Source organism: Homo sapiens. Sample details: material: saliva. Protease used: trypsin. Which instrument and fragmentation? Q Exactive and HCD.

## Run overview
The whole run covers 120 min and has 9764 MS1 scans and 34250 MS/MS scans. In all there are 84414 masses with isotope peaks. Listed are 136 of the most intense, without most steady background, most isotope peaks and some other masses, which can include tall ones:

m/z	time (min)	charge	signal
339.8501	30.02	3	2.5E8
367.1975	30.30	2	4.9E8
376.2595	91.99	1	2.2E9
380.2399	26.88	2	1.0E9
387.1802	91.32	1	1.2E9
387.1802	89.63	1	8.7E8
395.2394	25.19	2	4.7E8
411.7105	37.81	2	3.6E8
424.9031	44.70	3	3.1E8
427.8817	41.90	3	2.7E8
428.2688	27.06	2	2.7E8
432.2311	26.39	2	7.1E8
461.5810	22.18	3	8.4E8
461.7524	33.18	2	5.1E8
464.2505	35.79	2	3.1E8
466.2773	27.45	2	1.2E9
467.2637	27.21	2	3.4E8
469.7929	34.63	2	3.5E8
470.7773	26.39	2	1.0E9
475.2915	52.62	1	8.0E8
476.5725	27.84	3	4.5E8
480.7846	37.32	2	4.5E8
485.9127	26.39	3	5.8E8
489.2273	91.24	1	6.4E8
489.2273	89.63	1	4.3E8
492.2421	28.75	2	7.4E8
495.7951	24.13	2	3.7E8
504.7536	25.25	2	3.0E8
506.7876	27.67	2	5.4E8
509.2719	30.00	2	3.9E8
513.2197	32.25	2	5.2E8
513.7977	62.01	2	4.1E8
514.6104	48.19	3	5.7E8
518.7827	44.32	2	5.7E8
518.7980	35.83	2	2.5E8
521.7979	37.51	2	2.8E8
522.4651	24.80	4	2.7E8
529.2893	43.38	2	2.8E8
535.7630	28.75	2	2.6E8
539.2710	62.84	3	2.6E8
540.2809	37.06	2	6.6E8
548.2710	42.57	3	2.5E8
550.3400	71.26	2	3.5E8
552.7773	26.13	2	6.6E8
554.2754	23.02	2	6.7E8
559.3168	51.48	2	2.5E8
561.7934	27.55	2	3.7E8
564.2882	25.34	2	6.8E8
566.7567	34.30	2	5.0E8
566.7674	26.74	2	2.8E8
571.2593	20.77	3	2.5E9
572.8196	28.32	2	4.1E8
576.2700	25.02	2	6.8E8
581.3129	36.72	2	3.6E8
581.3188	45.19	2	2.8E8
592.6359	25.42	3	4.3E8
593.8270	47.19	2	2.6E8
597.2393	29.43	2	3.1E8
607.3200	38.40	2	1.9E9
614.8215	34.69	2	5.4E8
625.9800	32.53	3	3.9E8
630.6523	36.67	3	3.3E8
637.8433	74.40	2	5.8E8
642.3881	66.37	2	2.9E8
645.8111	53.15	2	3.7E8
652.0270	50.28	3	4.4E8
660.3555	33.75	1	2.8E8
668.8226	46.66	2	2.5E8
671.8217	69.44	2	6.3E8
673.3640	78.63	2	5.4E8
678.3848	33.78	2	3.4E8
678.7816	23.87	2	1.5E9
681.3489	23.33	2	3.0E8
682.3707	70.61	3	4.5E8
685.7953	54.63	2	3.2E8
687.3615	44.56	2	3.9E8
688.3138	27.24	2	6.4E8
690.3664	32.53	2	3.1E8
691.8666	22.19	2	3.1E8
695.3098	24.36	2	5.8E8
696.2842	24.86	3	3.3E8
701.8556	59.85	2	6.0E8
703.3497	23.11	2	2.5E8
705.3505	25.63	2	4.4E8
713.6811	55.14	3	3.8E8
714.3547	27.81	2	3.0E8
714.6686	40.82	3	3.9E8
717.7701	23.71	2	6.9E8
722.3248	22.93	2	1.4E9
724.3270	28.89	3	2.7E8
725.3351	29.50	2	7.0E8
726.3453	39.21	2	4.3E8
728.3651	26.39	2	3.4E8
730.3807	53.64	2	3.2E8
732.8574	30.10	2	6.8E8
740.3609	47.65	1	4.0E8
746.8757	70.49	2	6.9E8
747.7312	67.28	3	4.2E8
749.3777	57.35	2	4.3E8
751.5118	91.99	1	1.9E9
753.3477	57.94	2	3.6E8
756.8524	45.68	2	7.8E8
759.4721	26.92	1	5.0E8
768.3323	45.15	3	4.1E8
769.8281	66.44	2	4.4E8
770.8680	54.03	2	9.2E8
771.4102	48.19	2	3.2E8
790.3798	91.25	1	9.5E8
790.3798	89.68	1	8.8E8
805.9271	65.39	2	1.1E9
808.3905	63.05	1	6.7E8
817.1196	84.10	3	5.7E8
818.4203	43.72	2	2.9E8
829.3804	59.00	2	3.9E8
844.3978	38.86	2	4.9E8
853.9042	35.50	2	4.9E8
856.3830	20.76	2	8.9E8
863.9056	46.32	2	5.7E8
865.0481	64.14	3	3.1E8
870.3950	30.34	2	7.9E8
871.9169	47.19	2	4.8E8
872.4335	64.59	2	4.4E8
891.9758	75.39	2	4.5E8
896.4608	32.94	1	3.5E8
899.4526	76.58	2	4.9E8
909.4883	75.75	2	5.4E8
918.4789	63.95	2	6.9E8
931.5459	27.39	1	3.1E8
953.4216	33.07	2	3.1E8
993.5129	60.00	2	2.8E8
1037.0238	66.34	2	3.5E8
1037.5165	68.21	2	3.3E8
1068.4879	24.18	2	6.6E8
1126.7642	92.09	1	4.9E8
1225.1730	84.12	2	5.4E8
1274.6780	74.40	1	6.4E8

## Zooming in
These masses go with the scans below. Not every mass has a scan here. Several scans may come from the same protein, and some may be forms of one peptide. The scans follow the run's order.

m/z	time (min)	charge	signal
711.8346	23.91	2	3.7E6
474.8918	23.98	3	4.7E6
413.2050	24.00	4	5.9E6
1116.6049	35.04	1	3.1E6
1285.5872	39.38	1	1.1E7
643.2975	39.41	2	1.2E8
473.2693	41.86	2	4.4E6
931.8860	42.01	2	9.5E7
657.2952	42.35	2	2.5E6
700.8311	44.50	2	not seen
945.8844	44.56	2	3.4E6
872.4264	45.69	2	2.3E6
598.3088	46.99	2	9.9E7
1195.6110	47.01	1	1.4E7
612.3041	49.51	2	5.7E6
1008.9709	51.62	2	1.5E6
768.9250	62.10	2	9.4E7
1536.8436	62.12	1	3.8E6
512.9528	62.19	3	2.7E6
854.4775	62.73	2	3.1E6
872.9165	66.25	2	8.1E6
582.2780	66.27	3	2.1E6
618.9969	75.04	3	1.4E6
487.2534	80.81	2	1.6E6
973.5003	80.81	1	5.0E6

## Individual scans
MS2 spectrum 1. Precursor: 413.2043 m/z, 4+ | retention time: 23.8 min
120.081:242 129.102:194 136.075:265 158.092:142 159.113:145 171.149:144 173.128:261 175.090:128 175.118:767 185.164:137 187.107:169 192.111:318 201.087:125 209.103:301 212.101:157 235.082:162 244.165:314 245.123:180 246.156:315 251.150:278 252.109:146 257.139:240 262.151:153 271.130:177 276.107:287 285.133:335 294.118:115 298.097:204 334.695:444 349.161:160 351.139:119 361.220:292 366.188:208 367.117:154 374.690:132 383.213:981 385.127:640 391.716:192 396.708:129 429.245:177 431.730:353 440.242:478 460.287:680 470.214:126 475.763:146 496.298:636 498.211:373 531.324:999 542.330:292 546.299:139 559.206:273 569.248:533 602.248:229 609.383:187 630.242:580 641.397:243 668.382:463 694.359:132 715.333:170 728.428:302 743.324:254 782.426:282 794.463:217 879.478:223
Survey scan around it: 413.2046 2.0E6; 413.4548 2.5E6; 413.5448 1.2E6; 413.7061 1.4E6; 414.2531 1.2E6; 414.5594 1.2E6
Leading candidate: SC(cam)HLAMAPNHAVVSR (prob. 0.99)
From: Lactotransferrin (LTF, P02788)
Marked peaks: 531.324 y5, 175.118 y1, 460.287 y4, 385.127 b3, 569.248 b5, 440.242 y8++, 668.382 y6, 334.695 y6++, 498.211 b4, 431.730 y8-NH3++, 209.103 int. HA, 361.220 y3, 782.426 y7, 251.150 int. HL, 879.478 y8, 298.097 int. C(cam)H, 391.716 y7++, 245.123 y2-NH3, 187.107 int. VS, 349.161 int. PNH, 212.101 int. PN, 367.117 b3-H2O, 262.151 y2, 475.763 y9++, 252.109 int. NH, 159.113 int. VS-CO, 158.092 y1-NH3, 470.214 a4

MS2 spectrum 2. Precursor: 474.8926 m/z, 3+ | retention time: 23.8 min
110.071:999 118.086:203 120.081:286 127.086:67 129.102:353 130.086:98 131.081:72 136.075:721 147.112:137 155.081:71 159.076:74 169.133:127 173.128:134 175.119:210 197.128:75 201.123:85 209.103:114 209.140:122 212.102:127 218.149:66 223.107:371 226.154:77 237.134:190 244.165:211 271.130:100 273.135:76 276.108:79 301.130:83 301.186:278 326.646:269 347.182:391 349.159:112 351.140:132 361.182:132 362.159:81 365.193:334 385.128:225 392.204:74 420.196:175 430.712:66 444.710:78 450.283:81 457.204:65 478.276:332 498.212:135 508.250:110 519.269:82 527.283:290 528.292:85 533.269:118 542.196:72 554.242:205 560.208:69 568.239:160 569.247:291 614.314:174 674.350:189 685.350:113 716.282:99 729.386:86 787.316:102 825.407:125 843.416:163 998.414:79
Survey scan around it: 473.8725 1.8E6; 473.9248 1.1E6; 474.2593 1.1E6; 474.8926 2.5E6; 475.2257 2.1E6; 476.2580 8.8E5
Against scan 1, the neutral mass is about 227.13 Da lighter. The two peak together, so the shorter may have broken off the longer in the ion source. Shared peaks include that scan's b3, b4 and b5.
Leading candidate: SC(cam)HLAM(ox)APNHAVV (prob. 0.90)
From: Lactotransferrin (LTF, P02788)
Marked peaks: 110.071 immonium H, 569.247 b5, 385.128 b3, 118.086 y1, 420.196 int. APNH, 568.239 b10++, 498.212 b4, 349.159 int. PNH, 787.316 b7, 716.282 b6, 998.414 b9

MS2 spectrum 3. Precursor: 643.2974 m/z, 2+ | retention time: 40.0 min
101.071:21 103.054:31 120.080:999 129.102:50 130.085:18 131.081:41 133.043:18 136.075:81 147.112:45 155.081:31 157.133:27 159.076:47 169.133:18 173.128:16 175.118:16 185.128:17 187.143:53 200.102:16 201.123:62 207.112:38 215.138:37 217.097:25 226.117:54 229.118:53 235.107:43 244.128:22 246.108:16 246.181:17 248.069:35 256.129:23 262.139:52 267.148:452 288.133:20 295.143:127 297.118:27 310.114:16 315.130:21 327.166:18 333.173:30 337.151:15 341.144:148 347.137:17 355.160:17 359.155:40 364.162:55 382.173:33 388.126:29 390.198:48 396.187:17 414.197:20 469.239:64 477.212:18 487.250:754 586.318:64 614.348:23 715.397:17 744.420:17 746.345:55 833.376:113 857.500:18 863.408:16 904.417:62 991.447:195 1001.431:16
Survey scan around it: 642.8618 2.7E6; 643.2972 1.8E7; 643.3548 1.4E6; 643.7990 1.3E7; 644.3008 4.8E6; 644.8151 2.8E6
Leading candidate: FFSASC(cam)VPGADK (prob. 0.99)
From: Lactotransferrin (LTF, P02788)
Marked peaks: 120.080 immonium F, 487.250 y5, 267.148 a2, 991.447 y10, 341.144 int. PGAD, 295.143 b2, 833.376 y8, 469.239 y5-H2O, 586.318 y6, 904.417 y9, 364.162 b3-H2O, 746.345 y7, 226.117 int. PGA, 262.139 y2, 129.102 y1-H2O, 390.198 y4, 159.076 int. SA, 147.112 y1, 235.107 int. FS, 131.081 int. SA-CO, 207.112 int. FS-CO, 248.069 int. SC(cam), 382.173 b3, 155.081 int. PG, 333.173 y3, 217.097 int. FS-H2O, 244.128 y2-H2O, 130.085 y1-NH3, 133.043 immonium C(cam), 347.137 int. SC(cam)V, 246.108 int. SAS

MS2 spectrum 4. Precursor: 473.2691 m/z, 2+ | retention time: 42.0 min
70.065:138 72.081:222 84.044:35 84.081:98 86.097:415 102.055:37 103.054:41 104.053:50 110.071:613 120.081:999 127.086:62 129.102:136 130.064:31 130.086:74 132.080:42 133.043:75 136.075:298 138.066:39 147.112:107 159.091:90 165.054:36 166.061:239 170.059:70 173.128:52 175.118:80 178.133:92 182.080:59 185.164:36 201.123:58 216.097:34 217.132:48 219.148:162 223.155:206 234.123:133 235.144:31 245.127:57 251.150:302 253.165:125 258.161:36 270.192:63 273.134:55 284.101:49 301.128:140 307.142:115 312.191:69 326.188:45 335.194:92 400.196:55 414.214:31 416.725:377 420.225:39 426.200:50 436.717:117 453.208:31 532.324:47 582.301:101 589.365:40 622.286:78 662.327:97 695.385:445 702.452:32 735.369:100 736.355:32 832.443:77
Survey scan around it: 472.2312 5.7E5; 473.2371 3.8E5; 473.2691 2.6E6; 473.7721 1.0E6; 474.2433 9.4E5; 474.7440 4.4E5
Leading candidate: LHFKLC(cam)K (prob. 0.99)
From: Ligand of Numb protein X 2 (LNX2, Q8N448)
Marked peaks: 120.081 immonium F, 110.071 immonium H, 695.385 y5, 86.097 immonium L/I, 416.725 y6++, 251.150 b2, 223.155 a2, 129.102 y1-H2O, 307.142 y2, 147.112 y1, 84.081 immonium K-NH3, 832.443 y6, 133.043 immonium C(cam), 130.086 y1-NH3, 420.225 y3

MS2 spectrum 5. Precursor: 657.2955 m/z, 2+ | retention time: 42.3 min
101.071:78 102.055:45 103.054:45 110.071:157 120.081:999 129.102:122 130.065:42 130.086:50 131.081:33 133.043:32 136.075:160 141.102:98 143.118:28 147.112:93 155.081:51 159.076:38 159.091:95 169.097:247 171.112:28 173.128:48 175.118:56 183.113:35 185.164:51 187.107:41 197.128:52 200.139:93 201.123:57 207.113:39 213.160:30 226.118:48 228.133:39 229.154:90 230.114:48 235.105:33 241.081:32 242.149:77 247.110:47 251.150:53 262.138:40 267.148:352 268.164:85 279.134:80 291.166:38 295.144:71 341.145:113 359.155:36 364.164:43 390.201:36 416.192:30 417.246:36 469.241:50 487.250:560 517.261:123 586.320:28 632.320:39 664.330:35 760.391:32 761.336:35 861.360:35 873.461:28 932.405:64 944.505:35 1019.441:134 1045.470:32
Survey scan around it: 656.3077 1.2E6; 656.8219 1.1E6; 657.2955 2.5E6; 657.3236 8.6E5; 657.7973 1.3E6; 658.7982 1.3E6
Compared with scan 3, this peptide measures about 28.00 Da heavier. Recurring here: that scan's b2, y1, y2, y4, y5 and y6. Moved by the same mass: scan 3's y9 to 932.405, y10 to 1019.441.
Leading candidate: FFSAS(fo)C(cam)VPGADK (prob. 0.90)
From: Lactotransferrin (LTF, P02788)
Marked peaks: 120.081 immonium F, 487.250 y5, 267.148 a2, 1019.441 y10, 129.102 y1-H2O, 341.145 int. PGAD, 147.112 y1, 295.144 b2, 932.405 y9, 197.128 int. VP, 155.081 int. PG, 130.086 y1-NH3, 469.241 y5-H2O, 226.118 int. PGA, 364.164 b3-H2O, 262.138 y2, 207.113 int. FS-CO, 159.076 int. SA, 390.201 y4, 131.081 int. SA-CO, 235.105 int. FS, 133.043 immonium C(cam), 586.320 y6

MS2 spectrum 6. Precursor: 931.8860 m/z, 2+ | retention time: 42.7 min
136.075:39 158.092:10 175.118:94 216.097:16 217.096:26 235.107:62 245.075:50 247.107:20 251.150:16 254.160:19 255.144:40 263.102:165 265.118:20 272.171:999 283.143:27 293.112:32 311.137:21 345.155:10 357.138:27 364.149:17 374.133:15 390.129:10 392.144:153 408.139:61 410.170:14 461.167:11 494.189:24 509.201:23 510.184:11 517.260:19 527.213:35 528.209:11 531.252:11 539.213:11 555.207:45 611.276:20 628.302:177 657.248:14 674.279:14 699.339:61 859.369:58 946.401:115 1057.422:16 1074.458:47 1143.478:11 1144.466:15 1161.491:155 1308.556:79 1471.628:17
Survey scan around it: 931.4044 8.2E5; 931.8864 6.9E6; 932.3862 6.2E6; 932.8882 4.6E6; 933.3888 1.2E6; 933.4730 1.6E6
Leading candidate: FDEYFSQSC(cam)APGSDPR (prob. 0.99)
From: Lactotransferrin (LTF, P02788)
Marked peaks: 272.171 y2, 628.302 y6, 263.102 b2, 1161.491 y11, 392.144 b3, 946.401 y9, 175.118 y1, 1308.556 y12, 235.107 a2, 408.139 int. DEY, 699.339 y7, 859.369 y8, 245.075 int. DE, 1074.458 y10, 555.207 b4, 255.144 y2-NH3, 136.075 immonium Y, 527.213 a4, 293.112 int. EY, 357.138 int. PGSD, 283.143 int. YF-CO, 311.137 int. YF, 265.118 int. EY-CO, 611.276 y6-NH3, 254.160 y2-H2O, 1471.628 y13, 364.149 a3, 216.097 int. SQ, 374.133 b3-H2O, 1144.466 y11-NH3, 1143.478 y11-H2O, 531.252 y5, 158.092 y1-NH3, 390.129 int. DEY-H2O

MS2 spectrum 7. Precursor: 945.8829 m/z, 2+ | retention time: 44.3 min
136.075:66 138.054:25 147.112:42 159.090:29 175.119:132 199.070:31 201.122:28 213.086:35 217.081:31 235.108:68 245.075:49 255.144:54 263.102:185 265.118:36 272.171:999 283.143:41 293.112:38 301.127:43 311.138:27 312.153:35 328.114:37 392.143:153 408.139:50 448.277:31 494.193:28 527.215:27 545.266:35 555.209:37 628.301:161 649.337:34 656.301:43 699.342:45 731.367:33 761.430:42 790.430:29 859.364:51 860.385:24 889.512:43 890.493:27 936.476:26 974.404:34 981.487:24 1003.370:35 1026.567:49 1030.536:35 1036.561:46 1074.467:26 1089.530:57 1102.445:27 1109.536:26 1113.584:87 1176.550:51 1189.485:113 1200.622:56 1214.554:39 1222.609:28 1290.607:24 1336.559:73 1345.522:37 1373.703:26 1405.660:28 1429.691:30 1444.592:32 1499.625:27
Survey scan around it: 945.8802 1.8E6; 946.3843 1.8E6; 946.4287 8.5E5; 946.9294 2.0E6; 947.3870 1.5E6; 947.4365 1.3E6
Compared with scan 6, this peptide measures about 27.99 Da heavier. The peaks in common include scan 6's b2, b3, b4, y1, y2, y6, y7 and y8. Moved by the same mass: scan 6's y9 to 974.404, y10 to 1102.445, y11 to 1189.485, y12 to 1336.559, y13 to 1499.625.
Leading candidate: FDEYFSQS(fo)C(cam)APGSDPR (prob. 0.80); alternatively FDEYFS(fo)QSC(cam)APGSDPR (prob. 0.10)
The site of the modification is ambiguous.
From: Lactotransferrin (LTF, P02788)
Marked peaks, assuming the first: 272.171 y2, 263.102 b2, 628.301 y6, 392.143 b3, 175.119 y1, 1189.485 y11, 1336.559 y12, 235.108 a2, 136.075 immonium Y, 255.144 y2-NH3, 859.364 y8, 408.139 int. DEY, 245.075 int. DE, 699.342 y7, 283.143 int. YF-CO, 293.112 int. EY, 555.209 b4, 265.118 int. EY-CO, 213.086 int. DP, 974.404 y9, 217.081 int. DE-CO, 527.215 a4, 1499.625 y13, 1102.445 y10, 311.138 int. YF

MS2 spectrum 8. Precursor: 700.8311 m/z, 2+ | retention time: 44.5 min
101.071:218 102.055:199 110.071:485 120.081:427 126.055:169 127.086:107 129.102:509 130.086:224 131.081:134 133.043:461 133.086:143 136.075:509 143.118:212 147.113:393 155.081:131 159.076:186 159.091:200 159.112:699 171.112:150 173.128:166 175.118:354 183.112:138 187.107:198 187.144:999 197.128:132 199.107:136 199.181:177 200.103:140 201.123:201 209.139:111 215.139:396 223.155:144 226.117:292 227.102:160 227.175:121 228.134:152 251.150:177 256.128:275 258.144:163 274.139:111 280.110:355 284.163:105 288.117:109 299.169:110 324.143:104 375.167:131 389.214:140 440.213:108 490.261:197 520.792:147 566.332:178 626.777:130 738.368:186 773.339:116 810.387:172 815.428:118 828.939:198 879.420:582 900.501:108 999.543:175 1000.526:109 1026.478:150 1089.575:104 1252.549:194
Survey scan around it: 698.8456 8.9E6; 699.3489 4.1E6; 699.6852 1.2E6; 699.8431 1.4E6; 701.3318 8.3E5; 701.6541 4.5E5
Leading candidate: TIC(cam)FPEYTGANK (prob. 0.99)
From: Guanine nucleotide-binding protein G(i) subunit alpha-2 (GNAI2, P04899)
Marked peaks: 187.144 a2, 879.420 y8, 129.102 y1-H2O, 136.075 immonium Y, 133.043 immonium C(cam), 120.081 immonium F, 215.139 b2, 147.113 y1, 130.086 y1-NH3, 102.055 immonium E, 490.261 y5, 1026.478 y9, 389.214 y4, 197.128 b2-H2O, 375.167 b3, 440.213 y8++

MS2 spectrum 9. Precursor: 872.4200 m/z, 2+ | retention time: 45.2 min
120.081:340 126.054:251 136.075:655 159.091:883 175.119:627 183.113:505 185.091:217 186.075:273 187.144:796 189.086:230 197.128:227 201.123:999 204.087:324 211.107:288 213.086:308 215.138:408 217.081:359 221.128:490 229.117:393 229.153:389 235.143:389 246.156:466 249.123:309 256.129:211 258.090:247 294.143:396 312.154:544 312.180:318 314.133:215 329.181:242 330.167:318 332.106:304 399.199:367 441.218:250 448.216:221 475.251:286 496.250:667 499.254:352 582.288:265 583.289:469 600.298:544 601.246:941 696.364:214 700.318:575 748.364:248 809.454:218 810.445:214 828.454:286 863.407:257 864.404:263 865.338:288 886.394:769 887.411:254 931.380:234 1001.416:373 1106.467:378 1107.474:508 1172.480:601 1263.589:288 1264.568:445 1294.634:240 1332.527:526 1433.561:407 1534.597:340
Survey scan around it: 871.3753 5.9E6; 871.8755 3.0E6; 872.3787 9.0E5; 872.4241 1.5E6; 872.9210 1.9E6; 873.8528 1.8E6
Leading candidate: VYWDN(deam)GAQIISPHDK (prob. 0.45); alternatively VYWDNGAQ(deam)IISPHDK (prob. 0.05); alternatively anything else (prob. 0.50)
The site of the modification is ambiguous.
From: Phosphopentomutase (PGM2, Q96G03), if the peptide is right
Marked peaks, assuming the first: 159.091 immonium W, 496.250 y4, 136.075 immonium Y, 583.289 y5, 235.143 a2, 399.199 y3, 582.288 y11-NH3++, 863.407 precursor-H2O++, 809.454 y7, 696.364 y6

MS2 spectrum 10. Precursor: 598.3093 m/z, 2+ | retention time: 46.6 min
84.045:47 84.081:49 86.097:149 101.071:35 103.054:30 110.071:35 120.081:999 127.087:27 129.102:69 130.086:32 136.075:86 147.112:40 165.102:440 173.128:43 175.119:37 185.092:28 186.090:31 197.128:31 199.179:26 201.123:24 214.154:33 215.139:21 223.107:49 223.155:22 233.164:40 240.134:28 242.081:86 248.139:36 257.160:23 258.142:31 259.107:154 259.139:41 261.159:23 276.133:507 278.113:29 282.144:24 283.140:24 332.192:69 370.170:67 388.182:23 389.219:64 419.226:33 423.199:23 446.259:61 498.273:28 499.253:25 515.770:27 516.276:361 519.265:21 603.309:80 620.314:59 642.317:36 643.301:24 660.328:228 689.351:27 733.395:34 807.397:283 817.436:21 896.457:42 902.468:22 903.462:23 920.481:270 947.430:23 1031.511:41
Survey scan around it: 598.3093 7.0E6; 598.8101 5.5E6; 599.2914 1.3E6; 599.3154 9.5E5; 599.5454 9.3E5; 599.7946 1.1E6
Leading candidate: FQLFGSPSGQK (prob. 0.99)
From: Lactotransferrin (LTF, P02788)
Marked peaks: 120.081 immonium F, 276.133 b2, 516.276 y5, 807.397 y8, 920.481 y9, 660.328 y7, 259.107 b2-NH3, 86.097 immonium L/I, 603.309 y6, 129.102 y1-H2O, 332.192 y3, 370.170 int. PSGQ, 389.219 b3, 84.081 immonium K-NH3, 84.045 immonium Q-NH3, 147.112 y1, 233.164 int. LF-CO, 248.139 a2, 642.317 y7-H2O, 101.071 immonium Q, 419.226 y4, 130.086 y1-NH3, 258.142 y2-NH3, 185.092 int. SP, 515.770 y10-H2O++, 499.253 y5-NH3, 643.301 y7-NH3, 257.160 y2-H2O, 261.159 int. LF, 903.462 y9-NH3, 902.468 y9-H2O

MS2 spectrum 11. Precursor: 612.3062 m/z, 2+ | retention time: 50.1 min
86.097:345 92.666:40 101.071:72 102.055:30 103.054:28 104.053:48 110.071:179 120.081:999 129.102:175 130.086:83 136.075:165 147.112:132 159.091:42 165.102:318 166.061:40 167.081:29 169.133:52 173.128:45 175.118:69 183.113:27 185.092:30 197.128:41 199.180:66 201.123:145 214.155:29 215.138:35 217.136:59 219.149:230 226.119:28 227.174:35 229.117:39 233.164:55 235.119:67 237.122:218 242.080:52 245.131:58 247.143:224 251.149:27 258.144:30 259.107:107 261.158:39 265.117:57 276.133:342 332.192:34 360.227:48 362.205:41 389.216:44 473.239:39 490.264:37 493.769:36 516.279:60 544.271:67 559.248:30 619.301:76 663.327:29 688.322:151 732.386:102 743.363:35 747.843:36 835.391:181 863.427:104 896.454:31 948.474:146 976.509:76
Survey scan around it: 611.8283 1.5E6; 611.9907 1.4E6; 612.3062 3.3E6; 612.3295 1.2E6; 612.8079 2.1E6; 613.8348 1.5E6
Compared with scan 10, the neutral mass is about 27.99 Da heavier. Recurring here: scan 10's b2, b3, y1 and y3. Shifted by that mass: that scan's y5 to 544.271, y7 to 688.322, y8 to 835.391, y9 to 948.474.
Leading candidate: FQLFGSPS(fo)GQK (prob. 0.60); alternatively FQLFGS(fo)PSGQK (prob. 0.25)
The site of the modification is ambiguous.
From: Lactotransferrin (LTF, P02788)
Marked peaks, assuming the first: 120.081 immonium F, 86.097 immonium L/I, 276.133 b2, 835.391 y8, 129.102 y1-H2O, 688.322 y7, 948.474 y9, 147.112 y1, 259.107 b2-NH3, 130.086 y1-NH3, 101.071 immonium Q, 544.271 y5, 233.164 int. LF-CO, 389.216 b3, 261.158 int. LF, 332.192 y3, 258.144 y2-NH3, 185.092 int. SP, 167.081 int. SP-H2O

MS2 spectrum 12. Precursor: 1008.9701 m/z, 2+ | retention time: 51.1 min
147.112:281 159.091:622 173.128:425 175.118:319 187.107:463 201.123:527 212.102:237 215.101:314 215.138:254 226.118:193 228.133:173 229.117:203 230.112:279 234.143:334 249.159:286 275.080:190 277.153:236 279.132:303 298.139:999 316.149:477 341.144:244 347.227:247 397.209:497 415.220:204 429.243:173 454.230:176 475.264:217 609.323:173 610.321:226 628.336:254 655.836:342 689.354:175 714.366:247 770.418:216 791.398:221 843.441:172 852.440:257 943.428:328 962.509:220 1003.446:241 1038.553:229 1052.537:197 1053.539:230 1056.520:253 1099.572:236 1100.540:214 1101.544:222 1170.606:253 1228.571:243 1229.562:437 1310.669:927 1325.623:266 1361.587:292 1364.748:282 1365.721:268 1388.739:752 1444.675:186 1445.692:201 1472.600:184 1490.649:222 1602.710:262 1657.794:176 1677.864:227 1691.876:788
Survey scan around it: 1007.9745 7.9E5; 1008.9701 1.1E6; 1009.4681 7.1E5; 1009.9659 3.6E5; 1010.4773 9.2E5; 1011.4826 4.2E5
Leading candidate: DVTVLQNT(fo)DGNNNEAWAK (prob. 0.40); alternatively anything else (prob. 0.60)
From: Lactotransferrin (LTF, P02788), if the peptide is right
Marked peaks: 298.139 b3-H2O, 159.091 immonium W, 201.123 y2-NH3, 397.209 b4-H2O, 316.149 b3, 187.107 a2, 215.101 b2, 1361.587 y12, 147.112 y1, 1602.710 y14, 1003.446 y9, 475.264 y4, 415.220 b4, 1472.600 y13-NH3

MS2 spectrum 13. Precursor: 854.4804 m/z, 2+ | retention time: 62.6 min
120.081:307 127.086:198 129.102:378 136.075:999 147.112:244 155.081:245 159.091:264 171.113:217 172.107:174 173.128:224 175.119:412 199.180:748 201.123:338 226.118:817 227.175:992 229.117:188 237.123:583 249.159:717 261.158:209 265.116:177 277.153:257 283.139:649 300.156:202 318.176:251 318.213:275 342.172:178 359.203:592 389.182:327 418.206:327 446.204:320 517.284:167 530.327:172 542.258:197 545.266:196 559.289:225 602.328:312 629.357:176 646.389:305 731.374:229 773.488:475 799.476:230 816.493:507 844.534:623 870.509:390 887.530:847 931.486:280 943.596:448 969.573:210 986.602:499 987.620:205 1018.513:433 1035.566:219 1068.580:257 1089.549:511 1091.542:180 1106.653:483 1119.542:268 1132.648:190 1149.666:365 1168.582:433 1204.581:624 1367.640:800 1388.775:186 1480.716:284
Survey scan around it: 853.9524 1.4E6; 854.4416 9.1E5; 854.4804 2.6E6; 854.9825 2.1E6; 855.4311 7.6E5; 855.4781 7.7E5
Leading candidate: YLGPQYVAGITNLK(carb)K (prob. 0.90)
From: Lactotransferrin (LTF, P02788)
Marked peaks: 136.075 immonium Y, 887.530 y8, 249.159 a2, 283.139 int. GPQ, 816.493 y7, 986.602 y9, 870.509 y8-NH3, 129.102 y1-H2O, 1149.666 y10, 389.182 int. PQY, 446.204 int. GPQY, 646.389 y5, 318.213 y2, 277.153 b2, 147.112 y1, 799.476 y7-NH3, 559.289 b5, 969.573 y9-NH3, 542.258 b5-NH3, 1132.648 y10-NH3, 629.357 y5-NH3

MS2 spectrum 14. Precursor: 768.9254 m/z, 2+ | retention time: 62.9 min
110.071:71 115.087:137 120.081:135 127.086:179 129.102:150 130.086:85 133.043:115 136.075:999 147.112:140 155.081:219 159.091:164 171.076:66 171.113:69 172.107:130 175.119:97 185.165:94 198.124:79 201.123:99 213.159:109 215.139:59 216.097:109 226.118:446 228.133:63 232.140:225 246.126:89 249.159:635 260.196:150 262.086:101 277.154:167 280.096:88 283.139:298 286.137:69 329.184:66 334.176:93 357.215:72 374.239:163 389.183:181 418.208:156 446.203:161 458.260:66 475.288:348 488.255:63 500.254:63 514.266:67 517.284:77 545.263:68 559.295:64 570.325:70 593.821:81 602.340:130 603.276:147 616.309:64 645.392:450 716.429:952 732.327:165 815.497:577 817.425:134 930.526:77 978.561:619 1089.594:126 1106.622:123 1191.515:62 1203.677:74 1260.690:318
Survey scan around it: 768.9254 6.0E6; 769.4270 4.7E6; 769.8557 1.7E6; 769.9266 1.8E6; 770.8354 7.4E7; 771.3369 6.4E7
Against scan 13, the neutral mass is about 171.11 Da lighter. Recurring here: that scan's b2 and y1. Moved by the same mass: that scan's y5 to 475.288 (y4 here), y7 to 645.392 (y6 here), y8 to 716.429 (y7 here), y9 to 815.497 (y8 here), y10 to 978.561 (y9 here).
Leading candidate: YLGPQYVAGITNLK (prob. 0.99)
From: Lactotransferrin (LTF, P02788)
Marked peaks: 136.075 immonium Y, 716.429 y7, 249.159 a2, 978.561 y9, 815.497 y8, 645.392 y6, 226.118 int. PQ, 475.288 y4, 1260.690 y12, 283.139 int. GPQ, 155.081 int. GP, 389.183 int. PQY, 127.086 int. GP-CO, 277.154 b2, 374.239 y3, 446.203 int. GPQY, 129.102 y1-H2O, 260.196 y2, 147.112 y1, 602.340 y11++, 1089.594 y10-NH3, 1106.622 y10, 216.097 int. TN, 334.176 b3, 130.086 y1-NH3, 593.821 y11-NH3++, 198.124 int. PQ-CO, 1203.677 y11, 357.215 y3-NH3, 171.113 int. LG, 329.184 int. ITN, 458.260 y4-NH3, 616.309 int. PQYVAG, 228.133 int. NL, 215.139 int. IT

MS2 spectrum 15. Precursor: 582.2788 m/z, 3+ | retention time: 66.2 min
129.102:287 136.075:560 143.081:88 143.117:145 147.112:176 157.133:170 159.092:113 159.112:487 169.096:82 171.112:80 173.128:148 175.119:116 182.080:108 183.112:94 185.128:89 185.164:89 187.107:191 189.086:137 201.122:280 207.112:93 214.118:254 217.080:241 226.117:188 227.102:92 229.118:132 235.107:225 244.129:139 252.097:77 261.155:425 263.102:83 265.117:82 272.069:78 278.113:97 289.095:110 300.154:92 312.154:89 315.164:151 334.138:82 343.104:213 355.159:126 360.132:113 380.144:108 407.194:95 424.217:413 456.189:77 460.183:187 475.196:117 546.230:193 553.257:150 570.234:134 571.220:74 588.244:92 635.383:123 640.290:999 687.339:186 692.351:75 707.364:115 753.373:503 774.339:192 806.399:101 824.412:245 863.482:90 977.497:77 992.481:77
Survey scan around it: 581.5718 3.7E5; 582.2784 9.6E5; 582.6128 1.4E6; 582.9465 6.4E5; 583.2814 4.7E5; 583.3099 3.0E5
Leading candidate: SVQC(cam)ALDFAISEYNK (prob. 0.99)
From: Cystatin-D (CST5, P28325)
Marked peaks: 640.290 y5, 136.075 immonium Y, 753.373 y6, 159.112 a2, 261.155 y2, 424.217 y3, 129.102 y1-H2O, 201.122 int. IS, 824.412 y7, 217.080 int. SE, 235.107 int. DF-CO, 546.230 b5, 774.339 b7, 187.107 b2, 460.183 int. C(cam)ALD, 147.112 y1, 157.133 int. AL-CO, 315.164 b3, 553.257 y4, 173.128 int. IS-CO, 244.129 y2-NH3, 189.086 int. SE-CO, 229.118 int. LD, 475.196 b4, 360.132 int. QC(cam)A, 289.095 int. QC(cam), 380.144 int. SEY, 806.399 y7-H2O, 278.113 int. YN, 407.194 y3-NH3, 183.112 int. IS-H2O, 300.154 int. ALD, 185.128 int. AL, 263.102 int. DF, 169.096 b2-H2O, 334.138 int. DFA

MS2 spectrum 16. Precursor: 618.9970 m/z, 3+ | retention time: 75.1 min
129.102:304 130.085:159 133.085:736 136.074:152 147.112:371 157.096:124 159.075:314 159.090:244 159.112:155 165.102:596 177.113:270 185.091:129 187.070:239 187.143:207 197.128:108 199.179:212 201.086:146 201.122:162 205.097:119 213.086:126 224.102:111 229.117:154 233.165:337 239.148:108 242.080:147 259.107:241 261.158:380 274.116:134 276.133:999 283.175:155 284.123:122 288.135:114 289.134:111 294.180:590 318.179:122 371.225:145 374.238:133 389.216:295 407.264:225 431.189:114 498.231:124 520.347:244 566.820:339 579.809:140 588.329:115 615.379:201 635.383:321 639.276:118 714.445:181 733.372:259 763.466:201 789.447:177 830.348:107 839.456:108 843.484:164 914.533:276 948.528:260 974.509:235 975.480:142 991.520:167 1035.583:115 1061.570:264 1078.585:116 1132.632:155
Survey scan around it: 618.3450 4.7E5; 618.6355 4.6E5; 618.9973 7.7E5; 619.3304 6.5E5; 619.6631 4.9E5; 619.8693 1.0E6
Leading candidate: not identified

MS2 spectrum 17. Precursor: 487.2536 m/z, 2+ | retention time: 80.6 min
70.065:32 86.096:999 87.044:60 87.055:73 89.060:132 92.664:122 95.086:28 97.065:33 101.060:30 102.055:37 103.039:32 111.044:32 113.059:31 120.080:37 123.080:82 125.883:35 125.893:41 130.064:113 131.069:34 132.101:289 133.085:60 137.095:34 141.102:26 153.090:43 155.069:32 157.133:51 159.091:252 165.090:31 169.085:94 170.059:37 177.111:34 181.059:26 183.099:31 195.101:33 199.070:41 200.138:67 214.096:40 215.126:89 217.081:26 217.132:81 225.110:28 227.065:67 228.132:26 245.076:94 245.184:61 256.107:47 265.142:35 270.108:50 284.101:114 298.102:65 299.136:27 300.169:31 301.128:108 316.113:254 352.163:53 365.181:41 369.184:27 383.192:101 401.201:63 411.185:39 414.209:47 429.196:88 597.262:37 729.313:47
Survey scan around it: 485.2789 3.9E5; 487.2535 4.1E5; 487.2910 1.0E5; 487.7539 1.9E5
Leading candidate: EDAIWNLL (prob. 0.95)
From: Lactotransferrin (LTF, P02788)
Marked peaks: 86.096 immonium L/I, 132.101 y1, 316.113 b3, 159.091 immonium W, 301.128 int. WN, 245.076 b2, 429.196 b4, 87.055 immonium N, 227.065 b2-H2O, 200.138 int. NL-CO, 298.102 b3-H2O, 401.201 a4, 245.184 y2, 414.209 int. IWN, 729.313 b6, 411.185 b4-H2O, 102.055 a1, 597.262 b5-H2O, 300.169 int. IW, 217.081 a2, 228.132 int. NL

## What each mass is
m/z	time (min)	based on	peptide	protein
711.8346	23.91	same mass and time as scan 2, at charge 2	SC(cam)HLAM(ox)APNHAVV	LTF
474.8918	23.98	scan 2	SC(cam)HLAM(ox)APNHAVV	LTF
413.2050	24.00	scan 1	SC(cam)HLAMAPNHAVVSR	LTF
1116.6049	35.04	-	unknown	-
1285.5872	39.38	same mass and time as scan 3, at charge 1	FFSASC(cam)VPGADK	LTF
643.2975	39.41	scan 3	FFSASC(cam)VPGADK	LTF
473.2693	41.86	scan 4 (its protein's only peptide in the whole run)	LHFKLC(cam)K	LNX2 (rests on one peptide)
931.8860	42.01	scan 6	FDEYFSQSC(cam)APGSDPR	LTF
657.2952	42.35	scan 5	FFSAS(fo)C(cam)VPGADK	LTF
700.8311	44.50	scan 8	TIC(cam)FPEYTGANK	GNAI2
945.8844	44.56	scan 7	FDEYFSQS(fo)C(cam)APGSDPR (site uncertain)	LTF
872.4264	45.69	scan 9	VYWDN(deam)GAQIISPHDK (only a guess)	PGM2, if the peptide is right
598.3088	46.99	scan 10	FQLFGSPSGQK	LTF
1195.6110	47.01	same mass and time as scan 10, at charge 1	FQLFGSPSGQK	LTF
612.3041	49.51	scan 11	FQLFGSPS(fo)GQK (site uncertain)	LTF
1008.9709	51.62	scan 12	DVTVLQNT(fo)DGNNNEAWAK (only a guess)	LTF, if the peptide is right
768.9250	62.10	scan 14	YLGPQYVAGITNLK	LTF
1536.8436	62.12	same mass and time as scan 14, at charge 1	YLGPQYVAGITNLK	LTF
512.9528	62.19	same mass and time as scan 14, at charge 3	YLGPQYVAGITNLK	LTF
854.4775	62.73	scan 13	YLGPQYVAGITNLK(carb)K	LTF
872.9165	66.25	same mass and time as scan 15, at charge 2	SVQC(cam)ALDFAISEYNK	CST5
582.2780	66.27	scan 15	SVQC(cam)ALDFAISEYNK	CST5
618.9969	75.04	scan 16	unknown	-
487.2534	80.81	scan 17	EDAIWNLL	LTF
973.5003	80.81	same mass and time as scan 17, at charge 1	EDAIWNLL	LTF

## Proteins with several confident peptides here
- Scans 1, 2, 3, 5, 6, 7, 10, 11, 13, 14 and 17: 8 peptides of Lactotransferrin (LTF, P02788). These scans cover residues 171-182, 283-290, 305-315, 504-519, 607-621 and 681-695 of its 710 residues. Scan 12 may belong here too.